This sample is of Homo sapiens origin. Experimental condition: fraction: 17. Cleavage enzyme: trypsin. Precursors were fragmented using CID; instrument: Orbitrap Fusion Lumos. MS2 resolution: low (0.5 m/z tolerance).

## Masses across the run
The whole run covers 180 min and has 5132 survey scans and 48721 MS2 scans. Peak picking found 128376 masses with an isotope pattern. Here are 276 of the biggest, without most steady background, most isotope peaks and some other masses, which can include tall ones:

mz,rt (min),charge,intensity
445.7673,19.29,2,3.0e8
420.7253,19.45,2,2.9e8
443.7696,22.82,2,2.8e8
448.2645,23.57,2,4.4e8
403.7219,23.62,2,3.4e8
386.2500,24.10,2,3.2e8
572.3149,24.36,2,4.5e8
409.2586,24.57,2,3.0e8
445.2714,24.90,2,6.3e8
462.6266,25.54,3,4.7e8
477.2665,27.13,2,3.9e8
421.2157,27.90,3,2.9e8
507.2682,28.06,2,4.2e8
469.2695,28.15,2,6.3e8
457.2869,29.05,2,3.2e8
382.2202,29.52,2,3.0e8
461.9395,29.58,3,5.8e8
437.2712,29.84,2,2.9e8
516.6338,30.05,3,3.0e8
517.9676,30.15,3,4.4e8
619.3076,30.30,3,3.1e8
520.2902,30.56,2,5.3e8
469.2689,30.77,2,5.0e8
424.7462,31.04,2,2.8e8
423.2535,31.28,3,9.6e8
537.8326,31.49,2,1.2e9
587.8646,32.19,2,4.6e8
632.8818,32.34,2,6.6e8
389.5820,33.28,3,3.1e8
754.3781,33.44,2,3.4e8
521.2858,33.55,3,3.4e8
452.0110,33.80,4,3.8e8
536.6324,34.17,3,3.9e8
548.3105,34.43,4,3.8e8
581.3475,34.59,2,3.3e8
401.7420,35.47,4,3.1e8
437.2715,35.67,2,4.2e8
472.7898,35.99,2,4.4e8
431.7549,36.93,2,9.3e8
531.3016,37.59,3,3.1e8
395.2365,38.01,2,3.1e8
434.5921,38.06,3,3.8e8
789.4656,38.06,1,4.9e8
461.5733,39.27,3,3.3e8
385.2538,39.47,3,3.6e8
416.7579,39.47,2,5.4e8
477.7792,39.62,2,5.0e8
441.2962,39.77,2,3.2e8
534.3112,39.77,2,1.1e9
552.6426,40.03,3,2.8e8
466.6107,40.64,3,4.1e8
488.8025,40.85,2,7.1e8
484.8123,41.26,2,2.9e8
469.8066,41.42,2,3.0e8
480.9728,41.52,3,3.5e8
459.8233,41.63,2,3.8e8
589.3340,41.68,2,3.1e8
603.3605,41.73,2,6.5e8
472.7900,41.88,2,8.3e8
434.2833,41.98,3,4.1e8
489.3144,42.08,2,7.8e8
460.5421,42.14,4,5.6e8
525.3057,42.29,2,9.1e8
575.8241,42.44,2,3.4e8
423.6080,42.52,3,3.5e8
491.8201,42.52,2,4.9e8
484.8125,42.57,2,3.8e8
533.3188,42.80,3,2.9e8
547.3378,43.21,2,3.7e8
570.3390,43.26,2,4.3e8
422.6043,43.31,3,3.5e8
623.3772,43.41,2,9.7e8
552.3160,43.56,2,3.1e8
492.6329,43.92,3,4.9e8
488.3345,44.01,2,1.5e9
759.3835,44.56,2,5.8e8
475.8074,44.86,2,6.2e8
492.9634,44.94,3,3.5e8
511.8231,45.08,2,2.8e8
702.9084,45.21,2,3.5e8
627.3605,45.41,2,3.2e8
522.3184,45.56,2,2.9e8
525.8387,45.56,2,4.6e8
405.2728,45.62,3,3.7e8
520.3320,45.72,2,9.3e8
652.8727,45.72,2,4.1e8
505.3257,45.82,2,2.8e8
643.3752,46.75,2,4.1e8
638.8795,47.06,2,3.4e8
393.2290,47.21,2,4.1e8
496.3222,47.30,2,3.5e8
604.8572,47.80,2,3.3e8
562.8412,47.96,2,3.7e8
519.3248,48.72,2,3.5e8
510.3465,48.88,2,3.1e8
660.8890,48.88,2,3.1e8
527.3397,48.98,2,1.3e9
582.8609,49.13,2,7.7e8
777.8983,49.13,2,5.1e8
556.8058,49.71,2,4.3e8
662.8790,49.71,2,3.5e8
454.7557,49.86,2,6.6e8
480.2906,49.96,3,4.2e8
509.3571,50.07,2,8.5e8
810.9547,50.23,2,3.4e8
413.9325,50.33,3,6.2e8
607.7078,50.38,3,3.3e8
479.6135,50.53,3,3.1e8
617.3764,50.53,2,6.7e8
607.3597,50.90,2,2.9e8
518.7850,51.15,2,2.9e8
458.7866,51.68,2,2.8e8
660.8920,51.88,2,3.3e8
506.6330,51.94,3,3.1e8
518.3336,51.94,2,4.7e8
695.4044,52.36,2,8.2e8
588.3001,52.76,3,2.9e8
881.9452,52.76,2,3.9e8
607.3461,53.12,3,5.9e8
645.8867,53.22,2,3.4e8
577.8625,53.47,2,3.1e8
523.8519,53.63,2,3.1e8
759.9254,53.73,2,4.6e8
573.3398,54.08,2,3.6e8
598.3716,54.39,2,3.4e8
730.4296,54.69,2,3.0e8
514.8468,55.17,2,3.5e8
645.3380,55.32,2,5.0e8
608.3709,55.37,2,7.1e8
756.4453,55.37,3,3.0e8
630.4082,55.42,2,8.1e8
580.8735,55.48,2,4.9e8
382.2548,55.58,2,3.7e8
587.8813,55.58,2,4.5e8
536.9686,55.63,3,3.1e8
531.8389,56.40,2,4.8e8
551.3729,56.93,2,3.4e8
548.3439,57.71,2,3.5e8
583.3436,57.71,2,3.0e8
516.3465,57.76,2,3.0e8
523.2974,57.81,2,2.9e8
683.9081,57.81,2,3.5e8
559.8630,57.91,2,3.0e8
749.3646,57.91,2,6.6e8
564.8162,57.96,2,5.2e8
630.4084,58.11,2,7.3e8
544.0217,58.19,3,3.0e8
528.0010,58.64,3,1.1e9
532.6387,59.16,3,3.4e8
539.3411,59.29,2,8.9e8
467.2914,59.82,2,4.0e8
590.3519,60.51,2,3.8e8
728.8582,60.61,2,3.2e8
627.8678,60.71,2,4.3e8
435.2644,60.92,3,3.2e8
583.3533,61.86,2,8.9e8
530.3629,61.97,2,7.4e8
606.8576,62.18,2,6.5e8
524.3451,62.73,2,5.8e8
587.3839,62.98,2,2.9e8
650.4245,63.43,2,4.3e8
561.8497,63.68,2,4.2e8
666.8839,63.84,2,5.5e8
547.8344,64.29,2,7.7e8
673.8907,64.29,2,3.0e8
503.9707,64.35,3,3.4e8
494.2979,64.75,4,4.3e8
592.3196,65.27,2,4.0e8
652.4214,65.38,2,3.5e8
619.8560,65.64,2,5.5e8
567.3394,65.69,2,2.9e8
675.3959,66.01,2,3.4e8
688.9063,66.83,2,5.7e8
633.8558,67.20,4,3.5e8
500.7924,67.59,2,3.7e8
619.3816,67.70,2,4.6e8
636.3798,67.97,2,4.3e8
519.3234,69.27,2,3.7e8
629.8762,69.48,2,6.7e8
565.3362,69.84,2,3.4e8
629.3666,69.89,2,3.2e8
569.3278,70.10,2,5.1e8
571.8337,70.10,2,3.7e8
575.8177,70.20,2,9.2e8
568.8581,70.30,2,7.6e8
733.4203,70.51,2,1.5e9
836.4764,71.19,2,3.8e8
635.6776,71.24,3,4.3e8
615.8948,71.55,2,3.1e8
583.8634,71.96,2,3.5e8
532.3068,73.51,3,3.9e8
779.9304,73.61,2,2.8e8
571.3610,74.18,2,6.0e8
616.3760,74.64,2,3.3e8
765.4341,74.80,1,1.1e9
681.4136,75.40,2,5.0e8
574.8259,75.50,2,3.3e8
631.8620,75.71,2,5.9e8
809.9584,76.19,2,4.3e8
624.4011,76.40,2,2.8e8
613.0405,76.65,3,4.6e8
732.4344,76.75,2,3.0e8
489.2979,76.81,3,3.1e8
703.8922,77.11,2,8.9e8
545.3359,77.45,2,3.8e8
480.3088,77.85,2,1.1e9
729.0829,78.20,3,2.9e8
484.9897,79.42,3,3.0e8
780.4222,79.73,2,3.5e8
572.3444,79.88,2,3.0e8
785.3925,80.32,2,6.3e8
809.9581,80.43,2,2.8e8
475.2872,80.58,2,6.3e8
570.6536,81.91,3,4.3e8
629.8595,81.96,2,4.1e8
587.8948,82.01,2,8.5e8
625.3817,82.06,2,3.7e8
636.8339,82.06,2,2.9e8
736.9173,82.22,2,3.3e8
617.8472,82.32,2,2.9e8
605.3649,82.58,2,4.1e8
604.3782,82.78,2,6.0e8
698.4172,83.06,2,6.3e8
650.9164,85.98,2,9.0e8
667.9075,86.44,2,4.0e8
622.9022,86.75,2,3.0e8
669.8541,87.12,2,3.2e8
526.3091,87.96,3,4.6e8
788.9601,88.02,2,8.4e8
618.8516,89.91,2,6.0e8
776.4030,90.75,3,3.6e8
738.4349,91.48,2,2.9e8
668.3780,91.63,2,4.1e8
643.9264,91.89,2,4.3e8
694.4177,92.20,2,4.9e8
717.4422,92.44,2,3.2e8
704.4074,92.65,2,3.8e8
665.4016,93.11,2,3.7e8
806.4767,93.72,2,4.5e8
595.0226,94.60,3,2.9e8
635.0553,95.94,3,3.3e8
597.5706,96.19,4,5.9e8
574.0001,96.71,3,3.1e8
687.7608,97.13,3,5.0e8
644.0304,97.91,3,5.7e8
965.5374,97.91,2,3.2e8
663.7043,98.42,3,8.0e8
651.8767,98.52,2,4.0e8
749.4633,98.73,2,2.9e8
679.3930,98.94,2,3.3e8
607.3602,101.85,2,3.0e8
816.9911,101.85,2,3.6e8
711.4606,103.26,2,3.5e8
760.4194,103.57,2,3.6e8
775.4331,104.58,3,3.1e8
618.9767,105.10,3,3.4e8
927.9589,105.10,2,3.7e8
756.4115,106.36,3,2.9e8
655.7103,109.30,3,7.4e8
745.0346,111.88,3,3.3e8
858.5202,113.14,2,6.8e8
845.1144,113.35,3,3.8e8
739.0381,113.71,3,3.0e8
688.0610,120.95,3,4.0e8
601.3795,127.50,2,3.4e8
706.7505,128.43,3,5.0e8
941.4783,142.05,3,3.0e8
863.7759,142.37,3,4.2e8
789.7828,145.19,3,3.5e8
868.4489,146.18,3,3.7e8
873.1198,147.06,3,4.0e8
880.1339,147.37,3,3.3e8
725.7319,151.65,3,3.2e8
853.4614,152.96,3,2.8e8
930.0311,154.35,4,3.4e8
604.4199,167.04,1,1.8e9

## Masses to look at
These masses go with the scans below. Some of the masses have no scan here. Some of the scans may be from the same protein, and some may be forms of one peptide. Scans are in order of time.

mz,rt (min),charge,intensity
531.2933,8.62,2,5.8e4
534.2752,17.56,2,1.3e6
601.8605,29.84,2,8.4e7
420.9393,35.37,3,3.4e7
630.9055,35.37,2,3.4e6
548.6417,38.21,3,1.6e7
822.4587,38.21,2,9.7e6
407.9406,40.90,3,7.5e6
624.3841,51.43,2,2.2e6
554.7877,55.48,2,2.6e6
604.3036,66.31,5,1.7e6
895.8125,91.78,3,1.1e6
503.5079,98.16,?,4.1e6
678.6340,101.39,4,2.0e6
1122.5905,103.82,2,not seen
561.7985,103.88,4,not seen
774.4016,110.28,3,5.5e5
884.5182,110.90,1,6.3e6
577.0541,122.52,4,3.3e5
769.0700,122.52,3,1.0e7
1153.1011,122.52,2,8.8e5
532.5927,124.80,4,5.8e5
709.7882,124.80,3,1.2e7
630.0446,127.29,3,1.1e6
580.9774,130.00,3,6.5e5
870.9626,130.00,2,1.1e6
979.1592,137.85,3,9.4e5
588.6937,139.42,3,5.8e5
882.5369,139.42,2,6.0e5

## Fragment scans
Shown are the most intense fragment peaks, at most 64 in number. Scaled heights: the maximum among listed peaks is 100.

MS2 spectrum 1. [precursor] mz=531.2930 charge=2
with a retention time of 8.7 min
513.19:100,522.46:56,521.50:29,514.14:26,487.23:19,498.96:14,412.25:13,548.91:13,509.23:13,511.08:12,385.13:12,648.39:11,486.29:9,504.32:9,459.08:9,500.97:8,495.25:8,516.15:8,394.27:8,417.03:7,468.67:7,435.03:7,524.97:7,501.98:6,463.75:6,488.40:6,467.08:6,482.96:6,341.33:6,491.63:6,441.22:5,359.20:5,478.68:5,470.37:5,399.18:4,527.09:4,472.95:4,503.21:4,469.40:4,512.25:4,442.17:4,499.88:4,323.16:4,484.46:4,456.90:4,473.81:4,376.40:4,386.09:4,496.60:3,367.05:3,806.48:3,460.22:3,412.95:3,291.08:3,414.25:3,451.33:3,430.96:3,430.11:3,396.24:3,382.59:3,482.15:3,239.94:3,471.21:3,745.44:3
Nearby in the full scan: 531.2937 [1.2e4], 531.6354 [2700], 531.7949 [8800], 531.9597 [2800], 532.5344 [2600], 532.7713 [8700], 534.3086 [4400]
Proposed peptide: unidentified

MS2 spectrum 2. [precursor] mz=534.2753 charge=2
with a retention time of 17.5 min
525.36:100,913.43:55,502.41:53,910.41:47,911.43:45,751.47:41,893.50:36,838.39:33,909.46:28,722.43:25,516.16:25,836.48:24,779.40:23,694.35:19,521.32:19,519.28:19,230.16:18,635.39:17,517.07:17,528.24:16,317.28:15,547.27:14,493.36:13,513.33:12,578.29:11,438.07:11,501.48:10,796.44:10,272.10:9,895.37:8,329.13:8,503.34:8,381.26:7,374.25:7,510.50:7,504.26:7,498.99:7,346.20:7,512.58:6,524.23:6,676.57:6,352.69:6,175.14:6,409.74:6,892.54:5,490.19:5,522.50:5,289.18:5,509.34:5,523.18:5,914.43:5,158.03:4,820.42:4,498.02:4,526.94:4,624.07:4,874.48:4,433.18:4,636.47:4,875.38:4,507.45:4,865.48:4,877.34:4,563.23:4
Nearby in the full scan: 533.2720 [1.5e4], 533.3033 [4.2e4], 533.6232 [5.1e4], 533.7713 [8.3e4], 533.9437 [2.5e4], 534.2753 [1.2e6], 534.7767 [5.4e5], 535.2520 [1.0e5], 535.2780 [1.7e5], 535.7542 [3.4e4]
Proposed peptide: (+229.16)-SGFGGSGGGR
ID confidence: 99%
Source protein: CCR4-NOT transcription complex subunit 11 (CNOT11, Q9UKZ1)
Peak labels: 175.14 (y1+), 272.10 (y3-NH3+), 317.28 (b1+), 329.13 (y4-NH3+), 374.25 (b2+), 433.18 (y5+), 490.19 (y6+), 493.36 (a3+), 521.32 (b3+), 522.50 (b3+ 13C), 525.36 (prec-H2O++), 547.27 (y7+), 578.29 (b4+), 635.39 (b5+), 636.47 (b5+ 13C), 694.35 (y8+), 722.43 (b6+), 751.47 (y9+), 779.40 (b7+), 836.48 (b8+), 865.48 (a9+), 893.50 (b9+)

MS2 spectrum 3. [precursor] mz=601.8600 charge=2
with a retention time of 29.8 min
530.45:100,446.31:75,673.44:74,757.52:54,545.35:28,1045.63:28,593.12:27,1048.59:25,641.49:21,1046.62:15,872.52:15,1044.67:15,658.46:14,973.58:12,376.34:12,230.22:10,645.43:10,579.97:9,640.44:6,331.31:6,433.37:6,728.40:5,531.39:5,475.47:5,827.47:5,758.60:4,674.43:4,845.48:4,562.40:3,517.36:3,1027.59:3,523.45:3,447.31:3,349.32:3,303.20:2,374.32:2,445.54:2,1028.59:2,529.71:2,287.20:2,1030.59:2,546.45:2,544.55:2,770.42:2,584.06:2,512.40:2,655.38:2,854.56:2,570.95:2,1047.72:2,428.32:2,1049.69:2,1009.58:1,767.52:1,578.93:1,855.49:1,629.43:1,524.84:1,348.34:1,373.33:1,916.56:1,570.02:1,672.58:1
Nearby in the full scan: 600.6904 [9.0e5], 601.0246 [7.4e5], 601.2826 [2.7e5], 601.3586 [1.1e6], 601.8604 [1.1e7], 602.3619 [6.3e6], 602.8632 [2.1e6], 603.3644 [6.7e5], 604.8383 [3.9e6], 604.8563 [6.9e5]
Proposed peptide: (+229.16)-TDVQPGK(+229.16)
ID confidence: 99%
Source protein: Transcription factor SOX-9 (SOX9, P48436)
Peak labels: 303.20 (a1+), 331.31 (b1+), 376.34 (y1+), 433.37 (y2+), 446.31 (b2+), 447.31 (b2+ 13C), 517.36 (a3+), 530.45 (y3+), 531.39 (y3+ 13C), 545.35 (b3+), 546.45 (b3+ 13C), 593.12 (prec-H2O++), 640.44 (y4-H2O+), 641.49 (y4-NH3+), 645.43 (a4+), 658.46 (y4+), 673.44 (b4+), 674.43 (b4+ 13C), 757.52 (y5+), 758.60 (y5+ 13C), 827.47 (b6+), 872.52 (y6+)

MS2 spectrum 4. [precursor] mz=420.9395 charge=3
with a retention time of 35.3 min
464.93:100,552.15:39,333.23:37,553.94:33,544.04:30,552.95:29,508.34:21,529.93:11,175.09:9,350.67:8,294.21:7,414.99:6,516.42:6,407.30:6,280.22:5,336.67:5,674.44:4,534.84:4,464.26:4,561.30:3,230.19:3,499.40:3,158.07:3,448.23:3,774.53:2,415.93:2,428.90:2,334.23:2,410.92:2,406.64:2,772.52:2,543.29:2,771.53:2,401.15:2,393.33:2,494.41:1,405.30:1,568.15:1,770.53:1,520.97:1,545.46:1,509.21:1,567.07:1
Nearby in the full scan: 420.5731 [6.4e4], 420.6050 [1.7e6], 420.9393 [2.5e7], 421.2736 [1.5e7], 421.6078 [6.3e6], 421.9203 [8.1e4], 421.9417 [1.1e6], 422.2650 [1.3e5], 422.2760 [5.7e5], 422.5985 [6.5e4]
Proposed peptide: (+229.16)-K(+229.16)LTSTPR
ID confidence: 90%
Source protein: Nuclear receptor corepressor 2 (NCOR2, Q9Y618)
Peak labels: 158.07 (y1-NH3+), 175.09 (y1+), 294.21 (b1++), 544.04 (b6++), 561.30 (y5+), 674.44 (y6+)

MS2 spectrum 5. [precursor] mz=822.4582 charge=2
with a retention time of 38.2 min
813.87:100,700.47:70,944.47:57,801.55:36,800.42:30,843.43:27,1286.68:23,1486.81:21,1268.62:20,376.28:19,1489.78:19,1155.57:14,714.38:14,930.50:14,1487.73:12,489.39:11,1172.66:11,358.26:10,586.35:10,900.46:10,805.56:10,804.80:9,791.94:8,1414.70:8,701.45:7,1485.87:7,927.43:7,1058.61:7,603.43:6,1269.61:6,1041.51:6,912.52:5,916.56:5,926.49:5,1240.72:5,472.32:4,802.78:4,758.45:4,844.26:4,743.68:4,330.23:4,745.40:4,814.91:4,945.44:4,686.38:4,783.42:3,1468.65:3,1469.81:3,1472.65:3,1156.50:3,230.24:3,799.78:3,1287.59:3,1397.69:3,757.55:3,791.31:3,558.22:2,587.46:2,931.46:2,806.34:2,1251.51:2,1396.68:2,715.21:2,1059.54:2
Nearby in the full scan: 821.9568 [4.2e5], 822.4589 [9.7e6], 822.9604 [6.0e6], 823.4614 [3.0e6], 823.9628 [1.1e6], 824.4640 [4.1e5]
Proposed peptide: (+229.16)-QNNQETPNLK(+229.16)
ID confidence: 99%
Source protein: Polypeptide N-acetylgalactosaminyltransferase 14 (GALNT14, Q96FL9)
Peak labels: 330.23 (a1+), 358.26 (b1+), 376.28 (y1+), 489.39 (y2+), 558.22 (a3+), 586.35 (b3+), 587.46 (b3+ 13C), 603.43 (y3+), 686.38 (a4+), 700.47 (y4+), 701.45 (y4+ 13C), 714.38 (b4+), 715.21 (b4+ 13C), 783.42 (y5-H2O+), 801.55 (y5+), 813.87 (prec-H2O++), 843.43 (b5+), 844.26 (b5+ 13C), 912.52 (y6-H2O+), 916.56 (a6+), 926.49 (b6-H2O+), 927.43 (b6-NH3+), 930.50 (y6+), 931.46 (y6+ 13C), 944.47 (b6+), 945.44 (b6+ 13C), 1041.51 (b7+), 1058.61 (y7+), 1059.54 (y7+ 13C), 1155.57 (b8+), 1156.50 (b8+ 13C), 1172.66 (y8+), 1240.72 (a9+), 1268.62 (b9+), 1286.68 (y9+), 1287.59 (y9+ 13C)

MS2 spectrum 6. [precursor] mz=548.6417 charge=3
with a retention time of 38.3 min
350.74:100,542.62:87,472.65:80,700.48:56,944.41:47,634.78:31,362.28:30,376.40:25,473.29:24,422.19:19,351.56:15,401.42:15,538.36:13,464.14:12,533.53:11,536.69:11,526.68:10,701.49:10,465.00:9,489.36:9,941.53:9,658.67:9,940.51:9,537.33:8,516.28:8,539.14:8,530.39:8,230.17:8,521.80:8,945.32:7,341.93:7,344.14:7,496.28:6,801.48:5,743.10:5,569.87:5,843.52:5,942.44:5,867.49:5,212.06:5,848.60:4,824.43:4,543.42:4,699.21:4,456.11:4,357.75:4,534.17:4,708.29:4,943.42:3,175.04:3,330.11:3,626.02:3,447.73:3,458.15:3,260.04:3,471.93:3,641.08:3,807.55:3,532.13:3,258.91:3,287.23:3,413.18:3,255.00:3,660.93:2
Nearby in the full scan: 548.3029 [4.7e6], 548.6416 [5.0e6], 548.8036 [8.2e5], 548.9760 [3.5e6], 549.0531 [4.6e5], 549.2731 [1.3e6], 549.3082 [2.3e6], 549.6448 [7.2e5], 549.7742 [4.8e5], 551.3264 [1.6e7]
Same neutral mass as scan 5, at another charge and at about the same time. Shared peaks include scan 5's b5+, b6+, y1+, y2+, y4+ and y5+.
Proposed peptide: (+229.16)-QNNQETPNLK(+229.16)
ID confidence: 98%
Source protein: Polypeptide N-acetylgalactosaminyltransferase 14 (GALNT14, Q96FL9)
Peak labels: 350.74 (y4++), 376.40 (y1+), 401.42 (y5++), 422.19 (b5++), 472.65 (b6++), 489.36 (y2+), 542.62 (prec-H2O+++), 634.78 (b9++), 700.48 (y4+), 701.49 (y4+ 13C), 801.48 (y5+), 843.52 (b5+), 944.41 (b6+), 945.32 (b6+ 13C)

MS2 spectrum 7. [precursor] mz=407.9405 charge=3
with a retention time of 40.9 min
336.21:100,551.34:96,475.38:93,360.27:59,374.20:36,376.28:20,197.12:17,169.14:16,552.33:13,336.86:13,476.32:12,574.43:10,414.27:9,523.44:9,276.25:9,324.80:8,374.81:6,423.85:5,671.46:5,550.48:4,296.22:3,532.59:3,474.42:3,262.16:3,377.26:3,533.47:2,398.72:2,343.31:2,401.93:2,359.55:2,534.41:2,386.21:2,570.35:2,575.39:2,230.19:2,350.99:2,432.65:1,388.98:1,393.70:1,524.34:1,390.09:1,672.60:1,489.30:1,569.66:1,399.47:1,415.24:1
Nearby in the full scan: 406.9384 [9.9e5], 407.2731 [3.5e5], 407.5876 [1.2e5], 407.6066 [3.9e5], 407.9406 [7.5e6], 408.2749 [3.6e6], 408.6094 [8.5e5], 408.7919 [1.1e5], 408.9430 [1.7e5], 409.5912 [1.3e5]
Proposed peptide: (+229.16)-IAHPVVK(+229.16)
ID confidence: 99%
Source protein: Protein FAM76A (FAM76A, Q8TAV0)
Peak labels: 276.25 (b3++), 324.80 (b4++), 336.21 (y4++), 343.31 (b1+), 374.20 (b5++), 376.28 (y1+), 377.26 (y1+ 13C), 414.27 (b2+), 415.24 (b2+ 13C), 423.85 (b6++), 475.38 (y2+), 476.32 (y2+ 13C), 523.44 (a3+), 551.34 (b3+), 552.33 (b3+ 13C), 574.43 (y3+), 575.39 (y3+ 13C), 671.46 (y4+), 672.60 (y4+ 13C)

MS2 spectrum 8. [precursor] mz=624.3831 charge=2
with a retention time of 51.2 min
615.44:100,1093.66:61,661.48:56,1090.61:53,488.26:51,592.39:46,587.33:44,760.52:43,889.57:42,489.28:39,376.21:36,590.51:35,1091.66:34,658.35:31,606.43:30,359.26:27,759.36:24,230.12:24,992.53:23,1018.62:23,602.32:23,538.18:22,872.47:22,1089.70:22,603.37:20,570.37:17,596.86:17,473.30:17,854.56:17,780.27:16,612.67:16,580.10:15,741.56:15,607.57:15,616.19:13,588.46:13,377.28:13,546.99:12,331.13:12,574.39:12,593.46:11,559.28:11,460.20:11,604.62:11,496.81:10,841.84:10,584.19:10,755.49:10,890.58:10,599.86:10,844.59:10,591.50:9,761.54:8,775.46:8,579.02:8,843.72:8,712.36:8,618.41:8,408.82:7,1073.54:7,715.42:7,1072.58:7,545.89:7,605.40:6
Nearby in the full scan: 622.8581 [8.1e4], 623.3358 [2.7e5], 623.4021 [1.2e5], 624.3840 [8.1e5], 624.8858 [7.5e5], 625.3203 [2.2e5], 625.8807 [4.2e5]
Proposed peptide: (+229.16)-EEVATLK(+229.16)
ID confidence: 99%
Source protein: Protein FAM76A (FAM76A, Q8TAV0)
Peak labels: 331.13 (a1+ or y4++), 359.26 (b1+), 376.21 (y1+), 377.28 (y1+ 13C), 460.20 (a2+), 488.26 (b2+), 559.28 (a3+), 587.33 (b3+), 588.46 (b3+ 13C), 590.51 (y3+), 591.50 (y3+ 13C), 615.44 (prec-H2O++), 658.35 (b4+), 661.48 (y4+), 759.36 (b5+), 760.52 (y5+), 761.54 (y5+ 13C), 854.56 (b6-H2O+), 872.47 (b6+), 889.57 (y6+), 890.58 (y6+ 13C)

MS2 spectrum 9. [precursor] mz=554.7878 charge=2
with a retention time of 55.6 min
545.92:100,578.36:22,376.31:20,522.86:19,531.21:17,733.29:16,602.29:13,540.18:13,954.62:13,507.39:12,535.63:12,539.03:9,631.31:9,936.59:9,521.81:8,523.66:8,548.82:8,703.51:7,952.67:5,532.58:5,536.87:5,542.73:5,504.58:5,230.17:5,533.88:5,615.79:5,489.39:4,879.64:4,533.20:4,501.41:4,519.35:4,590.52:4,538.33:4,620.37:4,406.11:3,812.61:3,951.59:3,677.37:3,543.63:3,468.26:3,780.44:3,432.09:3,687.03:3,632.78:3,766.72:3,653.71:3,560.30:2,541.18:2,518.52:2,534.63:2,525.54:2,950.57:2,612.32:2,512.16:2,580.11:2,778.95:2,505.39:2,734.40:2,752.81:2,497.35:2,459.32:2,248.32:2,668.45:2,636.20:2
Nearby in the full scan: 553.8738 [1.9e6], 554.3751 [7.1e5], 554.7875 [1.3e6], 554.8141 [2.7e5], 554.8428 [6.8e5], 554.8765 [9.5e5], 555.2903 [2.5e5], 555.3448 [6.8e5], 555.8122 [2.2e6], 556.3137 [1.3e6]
Proposed peptide: (+42.01)-MNSGVAMK(+229.16)
ID confidence: 99%
Source protein: Colorectal mutant cancer protein (MCC, P23508)
Peak labels: 376.31 (y1+), 432.09 (b4+), 489.39 (y2-H2O+), 507.39 (y2+), 531.21 (b5+), 545.92 (prec-H2O++), 578.36 (y3+), 602.29 (b6+), 677.37 (y4+), 733.29 (b7+)

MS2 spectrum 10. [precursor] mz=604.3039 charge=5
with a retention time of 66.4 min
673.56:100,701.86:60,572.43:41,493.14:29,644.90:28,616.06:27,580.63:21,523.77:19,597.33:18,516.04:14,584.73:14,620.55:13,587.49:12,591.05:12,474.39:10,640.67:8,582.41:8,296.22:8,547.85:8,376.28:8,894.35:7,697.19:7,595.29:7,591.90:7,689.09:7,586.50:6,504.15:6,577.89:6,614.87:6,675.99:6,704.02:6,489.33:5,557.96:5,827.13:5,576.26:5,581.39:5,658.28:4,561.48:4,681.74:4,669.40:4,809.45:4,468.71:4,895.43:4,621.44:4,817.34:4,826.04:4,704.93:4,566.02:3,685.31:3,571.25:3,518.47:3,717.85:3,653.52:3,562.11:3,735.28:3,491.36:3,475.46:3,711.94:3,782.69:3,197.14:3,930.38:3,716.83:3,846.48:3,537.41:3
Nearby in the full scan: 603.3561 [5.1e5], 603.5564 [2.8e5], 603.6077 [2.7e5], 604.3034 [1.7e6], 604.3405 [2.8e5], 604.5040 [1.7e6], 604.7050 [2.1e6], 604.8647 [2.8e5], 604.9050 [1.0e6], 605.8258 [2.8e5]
Proposed peptide: unidentified

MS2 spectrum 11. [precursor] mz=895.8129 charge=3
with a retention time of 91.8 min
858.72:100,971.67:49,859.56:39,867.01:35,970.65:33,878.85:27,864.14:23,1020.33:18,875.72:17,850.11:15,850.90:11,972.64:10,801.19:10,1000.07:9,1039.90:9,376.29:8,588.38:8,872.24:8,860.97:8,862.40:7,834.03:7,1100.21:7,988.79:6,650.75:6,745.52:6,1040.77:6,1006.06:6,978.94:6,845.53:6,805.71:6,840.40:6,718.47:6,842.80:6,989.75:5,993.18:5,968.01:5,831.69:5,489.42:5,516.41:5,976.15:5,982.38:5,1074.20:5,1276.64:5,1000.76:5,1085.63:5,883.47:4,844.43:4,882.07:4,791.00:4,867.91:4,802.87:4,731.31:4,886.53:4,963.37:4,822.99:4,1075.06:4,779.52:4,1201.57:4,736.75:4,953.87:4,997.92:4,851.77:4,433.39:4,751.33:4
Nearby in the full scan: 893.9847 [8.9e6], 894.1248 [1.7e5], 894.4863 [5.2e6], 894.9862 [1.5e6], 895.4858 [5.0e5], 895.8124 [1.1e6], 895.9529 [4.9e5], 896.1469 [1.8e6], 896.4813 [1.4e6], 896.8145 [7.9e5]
Proposed peptide: (+229.16)-DRWGQEVISGNEDPEGVVLK(+229.16)
ID confidence: 99%
Source protein: Epithelial discoidin domain-containing receptor 1 (DDR1, Q08345)
Peak labels: 376.29 (y1+), 489.42 (y2+), 588.38 (y3+), 801.19 (b12++), 858.72 (b13++), 970.65 (y7+), 971.67 (y16++ or b15++), 1000.07 (b16++ or y17++), 1085.63 (y8+)

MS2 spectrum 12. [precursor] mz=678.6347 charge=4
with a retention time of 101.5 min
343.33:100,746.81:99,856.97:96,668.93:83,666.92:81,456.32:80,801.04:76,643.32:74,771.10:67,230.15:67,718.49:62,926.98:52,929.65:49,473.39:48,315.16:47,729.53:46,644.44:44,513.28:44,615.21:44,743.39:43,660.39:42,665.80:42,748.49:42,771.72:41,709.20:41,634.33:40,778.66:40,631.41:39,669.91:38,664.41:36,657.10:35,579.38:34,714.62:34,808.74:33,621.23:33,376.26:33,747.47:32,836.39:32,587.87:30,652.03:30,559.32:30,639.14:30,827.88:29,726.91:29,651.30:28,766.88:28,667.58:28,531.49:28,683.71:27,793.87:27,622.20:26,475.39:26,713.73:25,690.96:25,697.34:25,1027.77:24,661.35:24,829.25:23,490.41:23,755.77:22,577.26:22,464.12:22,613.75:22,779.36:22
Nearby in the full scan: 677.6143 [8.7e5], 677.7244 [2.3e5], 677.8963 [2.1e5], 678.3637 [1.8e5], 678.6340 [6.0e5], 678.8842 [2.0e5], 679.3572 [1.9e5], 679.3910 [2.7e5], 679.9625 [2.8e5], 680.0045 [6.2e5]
Proposed peptide: unassigned

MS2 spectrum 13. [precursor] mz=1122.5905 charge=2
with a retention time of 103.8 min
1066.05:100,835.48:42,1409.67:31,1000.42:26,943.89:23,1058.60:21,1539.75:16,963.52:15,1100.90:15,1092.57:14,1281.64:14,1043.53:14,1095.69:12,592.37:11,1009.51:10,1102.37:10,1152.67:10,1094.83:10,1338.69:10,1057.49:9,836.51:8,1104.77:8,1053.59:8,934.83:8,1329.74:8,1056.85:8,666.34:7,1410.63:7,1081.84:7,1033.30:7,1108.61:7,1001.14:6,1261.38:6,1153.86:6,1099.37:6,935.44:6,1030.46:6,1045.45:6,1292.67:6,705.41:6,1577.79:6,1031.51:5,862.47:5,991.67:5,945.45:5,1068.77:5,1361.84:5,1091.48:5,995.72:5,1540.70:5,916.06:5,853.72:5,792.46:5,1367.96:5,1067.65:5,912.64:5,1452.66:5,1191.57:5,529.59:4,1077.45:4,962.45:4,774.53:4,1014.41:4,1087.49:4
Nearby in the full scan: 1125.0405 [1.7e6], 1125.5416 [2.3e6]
Proposed peptide: (+229.16)-GFSAISC(+57.02)TVEGAPASFGK(+229.16)
ID confidence: 99%
Source protein: Multivesicular body subunit 12A (MVB12A, Q96EY5)
Peak labels: 592.37 (b4+), 705.41 (b5+), 774.53 (b6-H2O+), 792.46 (b6+), 835.48 (y6+), 836.51 (y6+ 13C), 862.47 (y15++), 945.45 (y8-H2O+), 963.52 (y8+), 1053.59 (b8+), 1092.57 (y9+), 1152.67 (b9+), 1153.86 (b9+ 13C), 1191.57 (y10+), 1281.64 (b10+), 1292.67 (y11+), 1338.69 (b11+), 1409.67 (b12+), 1410.63 (b12+ 13C), 1452.66 (y12+), 1539.75 (y13+), 1540.70 (y13+ 13C), 1577.79 (b14+)

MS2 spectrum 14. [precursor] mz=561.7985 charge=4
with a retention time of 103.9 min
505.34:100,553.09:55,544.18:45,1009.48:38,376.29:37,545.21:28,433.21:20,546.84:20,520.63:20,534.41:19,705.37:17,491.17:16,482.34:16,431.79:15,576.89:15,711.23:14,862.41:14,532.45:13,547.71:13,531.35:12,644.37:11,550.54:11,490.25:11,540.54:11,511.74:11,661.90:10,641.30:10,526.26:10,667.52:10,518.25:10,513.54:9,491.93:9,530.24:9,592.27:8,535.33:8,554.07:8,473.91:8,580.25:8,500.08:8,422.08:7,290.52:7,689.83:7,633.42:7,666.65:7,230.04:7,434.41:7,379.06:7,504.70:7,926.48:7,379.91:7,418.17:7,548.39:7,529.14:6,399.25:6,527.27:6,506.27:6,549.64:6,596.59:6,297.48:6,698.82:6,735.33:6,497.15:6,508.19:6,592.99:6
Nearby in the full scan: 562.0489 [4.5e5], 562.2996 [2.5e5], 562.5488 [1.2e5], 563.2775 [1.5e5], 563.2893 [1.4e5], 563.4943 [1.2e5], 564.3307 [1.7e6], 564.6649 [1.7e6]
Proposed peptide: (+229.16)-GFSAISC(+57.02)TVEGAPASFGK(+229.16)
ID confidence: 99%
Source protein: Multivesicular body subunit 12A (MVB12A, Q96EY5)
Peak labels: 376.29 (y1+), 418.17 (y6++), 433.21 (y2+), 482.34 (y8++), 546.84 (y9++), 576.89 (b9++), 580.25 (y3+), 592.27 (b4+), 596.59 (y10++), 641.30 (b10++), 667.52 (y4+), 705.37 (b5+ or b12++), 862.41 (y15++)

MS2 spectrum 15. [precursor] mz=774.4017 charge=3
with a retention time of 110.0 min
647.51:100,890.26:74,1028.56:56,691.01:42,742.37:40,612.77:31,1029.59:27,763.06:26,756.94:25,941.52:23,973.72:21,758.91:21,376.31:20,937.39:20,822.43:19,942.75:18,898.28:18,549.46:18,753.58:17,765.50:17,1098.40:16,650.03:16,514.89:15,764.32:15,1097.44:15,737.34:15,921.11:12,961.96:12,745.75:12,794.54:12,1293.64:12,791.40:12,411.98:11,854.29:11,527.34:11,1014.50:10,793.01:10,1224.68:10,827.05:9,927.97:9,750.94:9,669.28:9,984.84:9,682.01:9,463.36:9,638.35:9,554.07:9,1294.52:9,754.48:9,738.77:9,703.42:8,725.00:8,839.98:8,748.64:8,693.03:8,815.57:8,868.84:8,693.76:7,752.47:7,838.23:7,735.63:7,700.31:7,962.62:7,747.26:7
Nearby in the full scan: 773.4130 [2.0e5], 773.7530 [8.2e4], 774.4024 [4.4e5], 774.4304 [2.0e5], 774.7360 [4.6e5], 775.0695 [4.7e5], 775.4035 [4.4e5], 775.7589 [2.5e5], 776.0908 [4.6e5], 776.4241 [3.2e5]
Proposed peptide: (+229.16)-SPLPLGFSPVC(+57.02)DPM(+15.99)DSK(+229.16)
ID confidence: 99%
Source protein: Multivesicular body subunit 12A (MVB12A, Q96EY5)
Peak labels: 376.31 (y1+), 463.36 (y2+), 514.89 (b8++), 527.34 (b3+), 549.46 (y7++), 612.77 (b10++), 647.51 (y9++), 691.01 (y10++), 693.03 (b11++), 737.34 (b5+), 764.32 (y11++), 793.01 (y12++), 794.54 (b6+), 822.43 (y5+), 921.11 (b15-H2O++), 937.39 (y6+), 941.52 (b7+), 973.72 (b16++), 1028.56 (b8+), 1029.59 (b8+ 13C), 1097.44 (y7+), 1224.68 (b10+), 1293.64 (y9+), 1294.52 (y9+ 13C)

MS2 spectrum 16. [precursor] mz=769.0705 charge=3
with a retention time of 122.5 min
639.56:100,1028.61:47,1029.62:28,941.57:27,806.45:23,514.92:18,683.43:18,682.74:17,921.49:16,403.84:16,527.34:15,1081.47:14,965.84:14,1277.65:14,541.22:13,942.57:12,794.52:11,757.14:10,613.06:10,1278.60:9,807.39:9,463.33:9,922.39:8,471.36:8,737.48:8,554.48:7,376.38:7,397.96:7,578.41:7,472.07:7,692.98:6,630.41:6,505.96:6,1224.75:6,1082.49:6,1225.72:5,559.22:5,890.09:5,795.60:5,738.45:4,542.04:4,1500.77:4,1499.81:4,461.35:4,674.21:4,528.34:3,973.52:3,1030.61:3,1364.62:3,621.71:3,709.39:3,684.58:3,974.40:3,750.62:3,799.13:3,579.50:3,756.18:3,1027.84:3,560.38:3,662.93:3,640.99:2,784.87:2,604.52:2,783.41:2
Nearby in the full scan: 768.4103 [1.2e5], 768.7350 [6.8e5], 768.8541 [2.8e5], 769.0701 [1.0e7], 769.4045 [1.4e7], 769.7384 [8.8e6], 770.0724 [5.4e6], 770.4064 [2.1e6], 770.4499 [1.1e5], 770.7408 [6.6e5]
Against scan 15, this peptide measures about 15.99 Da lighter. The peaks in common include scan 15's b7+, b8+, b8++, b10+, b10++, b11++, y1+ and y2+. Moved by the same mass, divided by the ion's charge: that scan's b16++ to 965.84, y5+ to 806.45, y6+ to 921.49, y7+ to 1081.47, y7++ to 541.22.
Proposed peptide: (+229.16)-SPLPLGFSPVC(+57.02)DPMDSK(+229.16)
ID confidence: 99%
Source protein: Multivesicular body subunit 12A (MVB12A, Q96EY5)
Peak labels: 376.38 (y1+), 403.84 (y5++), 461.35 (y6++), 463.33 (y2+), 505.96 (b8-H2O++), 514.92 (b8++), 527.34 (b3+), 528.34 (b3+ 13C), 541.22 (y7++), 554.48 (b9-H2O++), 578.41 (y3+), 579.50 (y3+ 13C), 613.06 (b10++), 630.41 (y9-H2O++), 639.56 (y9++), 682.74 (y10++), 692.98 (b11++), 709.39 (y4+), 737.48 (b5+), 738.45 (b5+ 13C), 750.62 (b12++), 784.87 (y12++), 794.52 (b6+), 795.60 (b6+ 13C), 799.13 (b13++), 806.45 (y5+), 807.39 (y5+ 13C), 890.09 (y14++), 921.49 (y6+), 922.39 (y6+ 13C), 941.57 (b7+), 942.57 (b7+ 13C), 965.84 (b16++), 1028.61 (b8+), 1029.62 (b8+ 13C), 1081.47 (y7+), 1082.49 (y7+ 13C), 1224.75 (b10+), 1225.72 (b10+ 13C), 1277.65 (y9+), 1278.60 (y9+ 13C), 1364.62 (y10+), 1499.81 (b12+), 1500.77 (b12+ 13C)

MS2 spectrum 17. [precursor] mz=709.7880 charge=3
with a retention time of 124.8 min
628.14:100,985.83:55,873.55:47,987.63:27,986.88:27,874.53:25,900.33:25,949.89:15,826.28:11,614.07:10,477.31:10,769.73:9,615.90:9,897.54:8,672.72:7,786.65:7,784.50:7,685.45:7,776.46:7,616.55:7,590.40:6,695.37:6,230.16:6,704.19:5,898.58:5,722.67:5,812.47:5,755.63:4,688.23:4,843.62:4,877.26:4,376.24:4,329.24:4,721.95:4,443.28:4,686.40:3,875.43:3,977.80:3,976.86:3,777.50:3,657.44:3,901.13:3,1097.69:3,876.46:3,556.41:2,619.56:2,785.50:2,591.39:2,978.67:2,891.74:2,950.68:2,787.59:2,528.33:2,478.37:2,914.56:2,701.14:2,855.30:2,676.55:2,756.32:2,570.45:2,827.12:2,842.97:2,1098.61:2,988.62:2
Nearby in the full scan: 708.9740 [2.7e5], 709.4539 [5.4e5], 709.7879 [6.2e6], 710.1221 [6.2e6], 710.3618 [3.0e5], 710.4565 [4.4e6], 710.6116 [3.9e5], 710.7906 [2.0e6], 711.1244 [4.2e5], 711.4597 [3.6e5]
Proposed peptide: (+229.16)-VNLEVIK(+229.16)PWITK(+229.16)
ID confidence: 99%
Source protein: Serine/arginine repetitive matrix protein 1 (SRRM1, Q8IYB3)
Peak labels: 329.24 (b1+), 376.24 (y1+), 443.28 (b2+), 477.31 (y2+), 478.37 (y2+ 13C), 528.33 (a3+), 556.41 (b3+), 590.40 (y3+), 591.39 (y3+ 13C), 615.90 (y6++), 628.14 (b7++), 657.44 (a4+), 685.45 (b4+), 686.40 (b4+ 13C), 721.95 (y8++), 769.73 (b9++), 776.46 (y4+), 784.50 (b5+), 785.50 (b5+ 13C), 786.65 (y9++), 826.28 (b10++), 873.55 (y5+), 874.53 (y5+ 13C), 897.54 (b6+), 898.58 (b6+ 13C), 900.33 (y11++)

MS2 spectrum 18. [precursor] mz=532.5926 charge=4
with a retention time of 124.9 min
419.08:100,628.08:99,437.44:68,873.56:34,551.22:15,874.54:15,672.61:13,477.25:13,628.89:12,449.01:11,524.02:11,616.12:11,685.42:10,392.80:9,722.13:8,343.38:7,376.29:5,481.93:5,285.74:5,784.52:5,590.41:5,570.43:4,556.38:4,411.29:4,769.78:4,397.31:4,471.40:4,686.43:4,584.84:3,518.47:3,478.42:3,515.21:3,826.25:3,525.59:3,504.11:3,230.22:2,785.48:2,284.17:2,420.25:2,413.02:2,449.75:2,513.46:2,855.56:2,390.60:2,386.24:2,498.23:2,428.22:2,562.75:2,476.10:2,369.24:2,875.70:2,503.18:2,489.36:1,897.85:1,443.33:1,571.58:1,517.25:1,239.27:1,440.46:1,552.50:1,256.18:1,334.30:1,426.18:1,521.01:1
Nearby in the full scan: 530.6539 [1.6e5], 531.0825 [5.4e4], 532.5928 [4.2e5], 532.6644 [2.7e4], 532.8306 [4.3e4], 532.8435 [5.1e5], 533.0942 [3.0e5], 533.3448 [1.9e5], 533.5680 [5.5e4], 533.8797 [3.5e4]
The same neutral mass as scan 17, in a different charge state and at about the same time. The peaks in common include scan 17's b7++, b10++, y1+, y2+, y3+, y5+, y6++ and y8++.
Proposed peptide: (+229.16)-VNLEVIK(+229.16)PWITK(+229.16)
ID confidence: 99%
Source protein: Serine/arginine repetitive matrix protein 1 (SRRM1, Q8IYB3)
Peak labels: 376.29 (y1+), 392.80 (b5++), 437.44 (y5++), 449.01 (y7+++ or b6++), 477.25 (y2+), 478.42 (y2+ 13C), 556.38 (b3+), 590.41 (y3+), 616.12 (y6++), 628.08 (b7++), 672.61 (y7++), 685.42 (b4+), 686.43 (b4+ 13C), 722.13 (y8++), 784.52 (b5+), 785.48 (b5+ 13C), 826.25 (b10++), 873.56 (y5+), 874.54 (y5+ 13C)

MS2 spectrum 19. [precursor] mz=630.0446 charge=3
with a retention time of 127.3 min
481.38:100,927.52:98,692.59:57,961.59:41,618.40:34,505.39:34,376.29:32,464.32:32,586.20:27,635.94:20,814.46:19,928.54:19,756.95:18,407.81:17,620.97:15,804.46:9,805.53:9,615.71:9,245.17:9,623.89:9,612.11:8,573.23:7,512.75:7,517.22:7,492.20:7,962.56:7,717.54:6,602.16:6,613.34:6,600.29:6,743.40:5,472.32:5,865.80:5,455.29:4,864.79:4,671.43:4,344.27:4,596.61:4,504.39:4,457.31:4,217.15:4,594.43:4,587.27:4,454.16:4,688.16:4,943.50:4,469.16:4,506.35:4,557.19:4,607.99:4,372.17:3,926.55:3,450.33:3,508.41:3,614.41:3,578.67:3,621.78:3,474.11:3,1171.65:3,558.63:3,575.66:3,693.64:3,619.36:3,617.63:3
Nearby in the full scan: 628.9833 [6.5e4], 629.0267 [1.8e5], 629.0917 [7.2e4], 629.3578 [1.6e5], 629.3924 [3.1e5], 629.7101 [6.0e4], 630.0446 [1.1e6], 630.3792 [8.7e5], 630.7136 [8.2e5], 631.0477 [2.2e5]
Proposed peptide: (+229.16)-PSSIEAIPFVIEK(+229.16)
ID confidence: 99%
Source protein: 2-hydroxyacyl-CoA lyase 1 (HACL1, Q9UJ83)
Peak labels: 376.29 (y1+), 407.81 (b6++), 455.29 (b7-H2O++), 464.32 (b7++), 481.38 (y6++), 505.39 (y2+), 506.35 (y2+ 13C), 586.20 (b9++), 618.40 (y3+), 619.36 (y3+ 13C), 635.94 (b10++), 692.59 (b11++), 717.54 (y4+), 743.40 (b5+), 756.95 (b12++), 814.46 (b6+), 927.52 (b7+), 928.54 (b7+ 13C), 961.59 (y6+), 962.56 (y6+ 13C), 1171.65 (b9+)

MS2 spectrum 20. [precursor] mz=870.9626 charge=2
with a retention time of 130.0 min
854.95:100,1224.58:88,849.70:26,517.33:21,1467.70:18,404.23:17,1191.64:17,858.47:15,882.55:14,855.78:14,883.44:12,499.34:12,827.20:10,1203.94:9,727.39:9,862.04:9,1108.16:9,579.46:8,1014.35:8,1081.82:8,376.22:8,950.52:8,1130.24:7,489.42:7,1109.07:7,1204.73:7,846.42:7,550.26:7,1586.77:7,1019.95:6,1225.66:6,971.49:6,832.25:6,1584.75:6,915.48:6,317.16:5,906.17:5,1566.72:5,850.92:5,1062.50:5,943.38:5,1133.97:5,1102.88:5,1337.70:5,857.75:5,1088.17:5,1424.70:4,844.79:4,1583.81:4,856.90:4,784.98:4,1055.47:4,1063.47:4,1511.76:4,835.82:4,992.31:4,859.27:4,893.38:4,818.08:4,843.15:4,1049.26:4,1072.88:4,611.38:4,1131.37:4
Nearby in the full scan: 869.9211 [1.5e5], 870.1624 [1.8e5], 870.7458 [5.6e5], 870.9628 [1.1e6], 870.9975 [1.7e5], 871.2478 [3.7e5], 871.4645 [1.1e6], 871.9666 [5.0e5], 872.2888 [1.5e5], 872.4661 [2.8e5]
Proposed peptide: (+229.16)-SSIPLMGFEFEVR
ID confidence: 99%
Source protein: WD repeat and FYVE domain-containing protein 2 (WDFY2, Q96P53)
Peak labels: 317.16 (b1+), 376.22 (a2+), 404.23 (b2+), 489.42 (a3+), 499.34 (b3-H2O+), 517.33 (b3+), 550.26 (y4+), 727.39 (b5+), 858.47 (b6+), 862.04 (prec-H2O++), 883.44 (y7+), 915.48 (b7+), 1014.35 (y8+), 1062.50 (b8+), 1063.47 (b8+ 13C), 1191.64 (b9+), 1224.58 (y10+), 1225.66 (y10+ 13C), 1337.70 (y11+), 1424.70 (y12+), 1467.70 (b11+), 1566.72 (b12+)

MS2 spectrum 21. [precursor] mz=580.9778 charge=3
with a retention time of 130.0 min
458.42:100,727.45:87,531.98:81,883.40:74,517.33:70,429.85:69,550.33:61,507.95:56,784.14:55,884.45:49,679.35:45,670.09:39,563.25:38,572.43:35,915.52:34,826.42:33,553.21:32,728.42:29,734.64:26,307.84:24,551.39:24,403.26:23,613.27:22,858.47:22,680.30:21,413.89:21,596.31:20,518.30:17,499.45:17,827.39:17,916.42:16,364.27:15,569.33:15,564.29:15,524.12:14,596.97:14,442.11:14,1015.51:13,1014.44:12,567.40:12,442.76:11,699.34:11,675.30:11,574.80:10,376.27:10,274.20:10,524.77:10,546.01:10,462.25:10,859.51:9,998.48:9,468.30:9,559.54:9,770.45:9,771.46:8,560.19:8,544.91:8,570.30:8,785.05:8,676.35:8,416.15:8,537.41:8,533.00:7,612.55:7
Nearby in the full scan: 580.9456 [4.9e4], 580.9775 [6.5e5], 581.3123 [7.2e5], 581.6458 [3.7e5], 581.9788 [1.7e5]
Same neutral mass as scan 20, at another charge and at about the same time. The peaks in common include scan 20's b3+, b5+, b6+, b7+, y4+, y7+ and y8+.
Proposed peptide: (+229.16)-SSIPLMGFEFEVR
ID confidence: 99%
Source protein: WD repeat and FYVE domain-containing protein 2 (WDFY2, Q96P53)
Peak labels: 274.20 (y2+), 376.27 (a2+), 403.26 (y3+), 413.89 (y6++), 429.85 (b6++), 458.42 (b7++), 507.95 (y8++), 517.33 (b3+), 518.30 (b3+ 13C), 531.98 (b8++), 550.33 (y4+), 551.39 (y4+ 13C), 596.31 (b9++ or b4-H2O+), 613.27 (y10++), 670.09 (b10++), 679.35 (y5+), 680.30 (y5+ 13C), 727.45 (b5+), 728.42 (b5+ 13C), 734.64 (b11++), 784.14 (b12++), 826.42 (y6+), 827.39 (y6+ 13C), 858.47 (b6+), 859.51 (b6+ 13C), 883.40 (y7+), 884.45 (y7+ 13C), 915.52 (b7+), 916.42 (b7+ 13C), 1014.44 (y8+)

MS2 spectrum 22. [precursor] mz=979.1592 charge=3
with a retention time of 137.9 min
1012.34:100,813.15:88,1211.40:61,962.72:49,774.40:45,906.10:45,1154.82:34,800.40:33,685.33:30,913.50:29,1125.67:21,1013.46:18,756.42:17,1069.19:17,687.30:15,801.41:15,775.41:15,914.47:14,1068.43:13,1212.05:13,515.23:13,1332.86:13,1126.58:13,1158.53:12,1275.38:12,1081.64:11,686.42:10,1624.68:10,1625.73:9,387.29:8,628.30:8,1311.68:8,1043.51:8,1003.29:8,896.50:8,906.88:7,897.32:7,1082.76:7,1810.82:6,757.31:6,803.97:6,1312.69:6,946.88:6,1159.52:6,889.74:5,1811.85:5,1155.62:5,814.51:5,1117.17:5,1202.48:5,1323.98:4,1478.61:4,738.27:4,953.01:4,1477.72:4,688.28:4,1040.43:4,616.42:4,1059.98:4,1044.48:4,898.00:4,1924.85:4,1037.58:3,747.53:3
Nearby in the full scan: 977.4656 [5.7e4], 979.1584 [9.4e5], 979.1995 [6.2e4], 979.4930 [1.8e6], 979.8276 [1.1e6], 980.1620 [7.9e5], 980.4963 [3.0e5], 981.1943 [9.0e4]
Proposed peptide: (+229.16)-EAGEASPGDDPQQLWLVLDGIQDPR
ID confidence: 99%
Source protein: rRNA methyltransferase 1, mitochondrial (MRM1, Q6IN84)
Peak labels: 387.29 (y3+), 515.23 (y4+), 616.42 (b4+), 628.30 (y5+), 685.33 (y6+), 686.42 (y6+ 13C), 687.30 (b5+), 688.28 (b5+ 13C), 747.53 (b13-H2O++), 756.42 (b6-H2O+ or b13++), 774.40 (b6+), 775.41 (b6+ 13C), 800.40 (y7+), 801.41 (y7+ 13C), 803.97 (b14-H2O++), 813.15 (b14++), 889.74 (y15++), 896.50 (y8-NH3+), 906.10 (b15++), 913.50 (y8+), 914.47 (y8+ 13C), 946.88 (y16++), 962.72 (b16++), 1012.34 (b17++), 1043.51 (b9+), 1044.48 (b9+ 13C), 1068.43 (b18++), 1081.64 (y19++), 1117.17 (b19-H2O++), 1125.67 (y10+), 1126.58 (y10+ 13C), 1154.82 (b20++), 1158.53 (b10+), 1159.52 (b10+ 13C), 1211.40 (b21++), 1275.38 (b22++), 1311.68 (y11+), 1312.69 (y11+ 13C), 1332.86 (b23++), 1624.68 (b14+), 1625.73 (b14+ 13C), 1810.82 (b15+), 1811.85 (b15+ 13C)

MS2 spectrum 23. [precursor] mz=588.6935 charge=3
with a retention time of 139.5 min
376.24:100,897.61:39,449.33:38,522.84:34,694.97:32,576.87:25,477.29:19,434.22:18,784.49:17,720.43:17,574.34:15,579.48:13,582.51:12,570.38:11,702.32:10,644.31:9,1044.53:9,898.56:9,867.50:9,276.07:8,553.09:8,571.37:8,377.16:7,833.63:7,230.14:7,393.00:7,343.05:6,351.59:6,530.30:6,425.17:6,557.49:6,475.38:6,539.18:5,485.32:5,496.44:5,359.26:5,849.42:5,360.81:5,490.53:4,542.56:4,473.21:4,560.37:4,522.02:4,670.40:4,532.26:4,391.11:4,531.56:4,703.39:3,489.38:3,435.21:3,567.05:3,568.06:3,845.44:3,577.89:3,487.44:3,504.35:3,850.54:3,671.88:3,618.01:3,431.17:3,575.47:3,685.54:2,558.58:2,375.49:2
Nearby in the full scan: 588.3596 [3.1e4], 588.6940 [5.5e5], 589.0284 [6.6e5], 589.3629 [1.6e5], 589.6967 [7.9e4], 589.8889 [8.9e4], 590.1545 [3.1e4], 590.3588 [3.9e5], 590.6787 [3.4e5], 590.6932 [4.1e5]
Proposed peptide: (+229.16)-TLLLNIFQDTK(+229.16)
ID confidence: 99%
Source protein: ERO1-like protein beta (ERO1B, Q86YB8)
Peak labels: 359.26 (y1-NH3+), 376.24 (y1+), 377.16 (y1+ 13C), 434.22 (y5++), 449.33 (b6++), 477.29 (y2+), 522.84 (b7++), 557.49 (b3+), 558.58 (b3+ 13C), 574.34 (y3-H2O+), 575.47 (y3-H2O+ 13C), 644.31 (b9++), 670.40 (b4+), 694.97 (b10++), 702.32 (y4-H2O+), 720.43 (y4+), 784.49 (b5+), 849.42 (y5-H2O+), 850.54 (y5-H2O+ 13C), 867.50 (y5+), 897.61 (b6+), 898.56 (b6+ 13C), 1044.53 (b7+)

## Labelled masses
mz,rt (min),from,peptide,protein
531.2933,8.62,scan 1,unassigned,-
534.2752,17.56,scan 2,(+229.16)-SGFGGSGGGR,CNOT11
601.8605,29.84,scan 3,(+229.16)-TDVQPGK(+229.16),SOX9
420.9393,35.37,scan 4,(+229.16)-K(+229.16)LTSTPR,NCOR2
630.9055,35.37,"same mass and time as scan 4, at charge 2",(+229.16)-K(+229.16)LTSTPR,NCOR2
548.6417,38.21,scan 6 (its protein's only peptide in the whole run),(+229.16)-QNNQETPNLK(+229.16),GALNT14 (rests on one peptide)
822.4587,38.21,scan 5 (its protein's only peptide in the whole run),(+229.16)-QNNQETPNLK(+229.16),GALNT14 (rests on one peptide)
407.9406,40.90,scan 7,(+229.16)-IAHPVVK(+229.16),FAM76A
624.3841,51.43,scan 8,(+229.16)-EEVATLK(+229.16),FAM76A
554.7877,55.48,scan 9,(+42.01)-MNSGVAMK(+229.16),MCC
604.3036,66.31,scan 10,unassigned,-
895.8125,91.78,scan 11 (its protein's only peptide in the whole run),(+229.16)-DRWGQEVISGNEDPEGVVLK(+229.16),DDR1 (rests on one peptide)
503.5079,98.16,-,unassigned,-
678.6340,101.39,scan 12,unassigned,-
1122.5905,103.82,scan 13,(+229.16)-GFSAISC(+57.02)TVEGAPASFGK(+229.16),MVB12A
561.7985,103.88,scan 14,(+229.16)-GFSAISC(+57.02)TVEGAPASFGK(+229.16),MVB12A
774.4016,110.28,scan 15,(+229.16)-SPLPLGFSPVC(+57.02)DPM(+15.99)DSK(+229.16),MVB12A
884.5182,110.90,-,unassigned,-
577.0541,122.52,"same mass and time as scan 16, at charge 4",(+229.16)-SPLPLGFSPVC(+57.02)DPMDSK(+229.16),MVB12A
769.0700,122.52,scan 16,(+229.16)-SPLPLGFSPVC(+57.02)DPMDSK(+229.16),MVB12A
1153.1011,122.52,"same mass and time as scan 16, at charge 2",(+229.16)-SPLPLGFSPVC(+57.02)DPMDSK(+229.16),MVB12A
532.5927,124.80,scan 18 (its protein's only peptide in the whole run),(+229.16)-VNLEVIK(+229.16)PWITK(+229.16),SRRM1 (rests on one peptide)
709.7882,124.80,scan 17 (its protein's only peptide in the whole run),(+229.16)-VNLEVIK(+229.16)PWITK(+229.16),SRRM1 (rests on one peptide)
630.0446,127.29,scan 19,(+229.16)-PSSIEAIPFVIEK(+229.16),HACL1
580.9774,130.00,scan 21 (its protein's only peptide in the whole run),(+229.16)-SSIPLMGFEFEVR,WDFY2 (rests on one peptide)
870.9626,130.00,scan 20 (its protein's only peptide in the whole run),(+229.16)-SSIPLMGFEFEVR,WDFY2 (rests on one peptide)
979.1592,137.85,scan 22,(+229.16)-EAGEASPGDDPQQLWLVLDGIQDPR,MRM1
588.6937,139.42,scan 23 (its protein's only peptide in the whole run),(+229.16)-TLLLNIFQDTK(+229.16),ERO1B (rests on one peptide)
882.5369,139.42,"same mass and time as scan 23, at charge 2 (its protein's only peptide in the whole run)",(+229.16)-TLLLNIFQDTK(+229.16),ERO1B (rests on one peptide)

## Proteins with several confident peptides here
- Scans 7 and 8: 2 peptides of Protein FAM76A (FAM76A, Q8TAV0). These scans cover residues 31-37 and 223-229 of its 307 residues.
- Scans 13, 14, 15 and 16: 2 peptides of Multivesicular body subunit 12A (MVB12A, Q96EY5). These scans cover residues 27-44 and 80-96 of its 273 residues.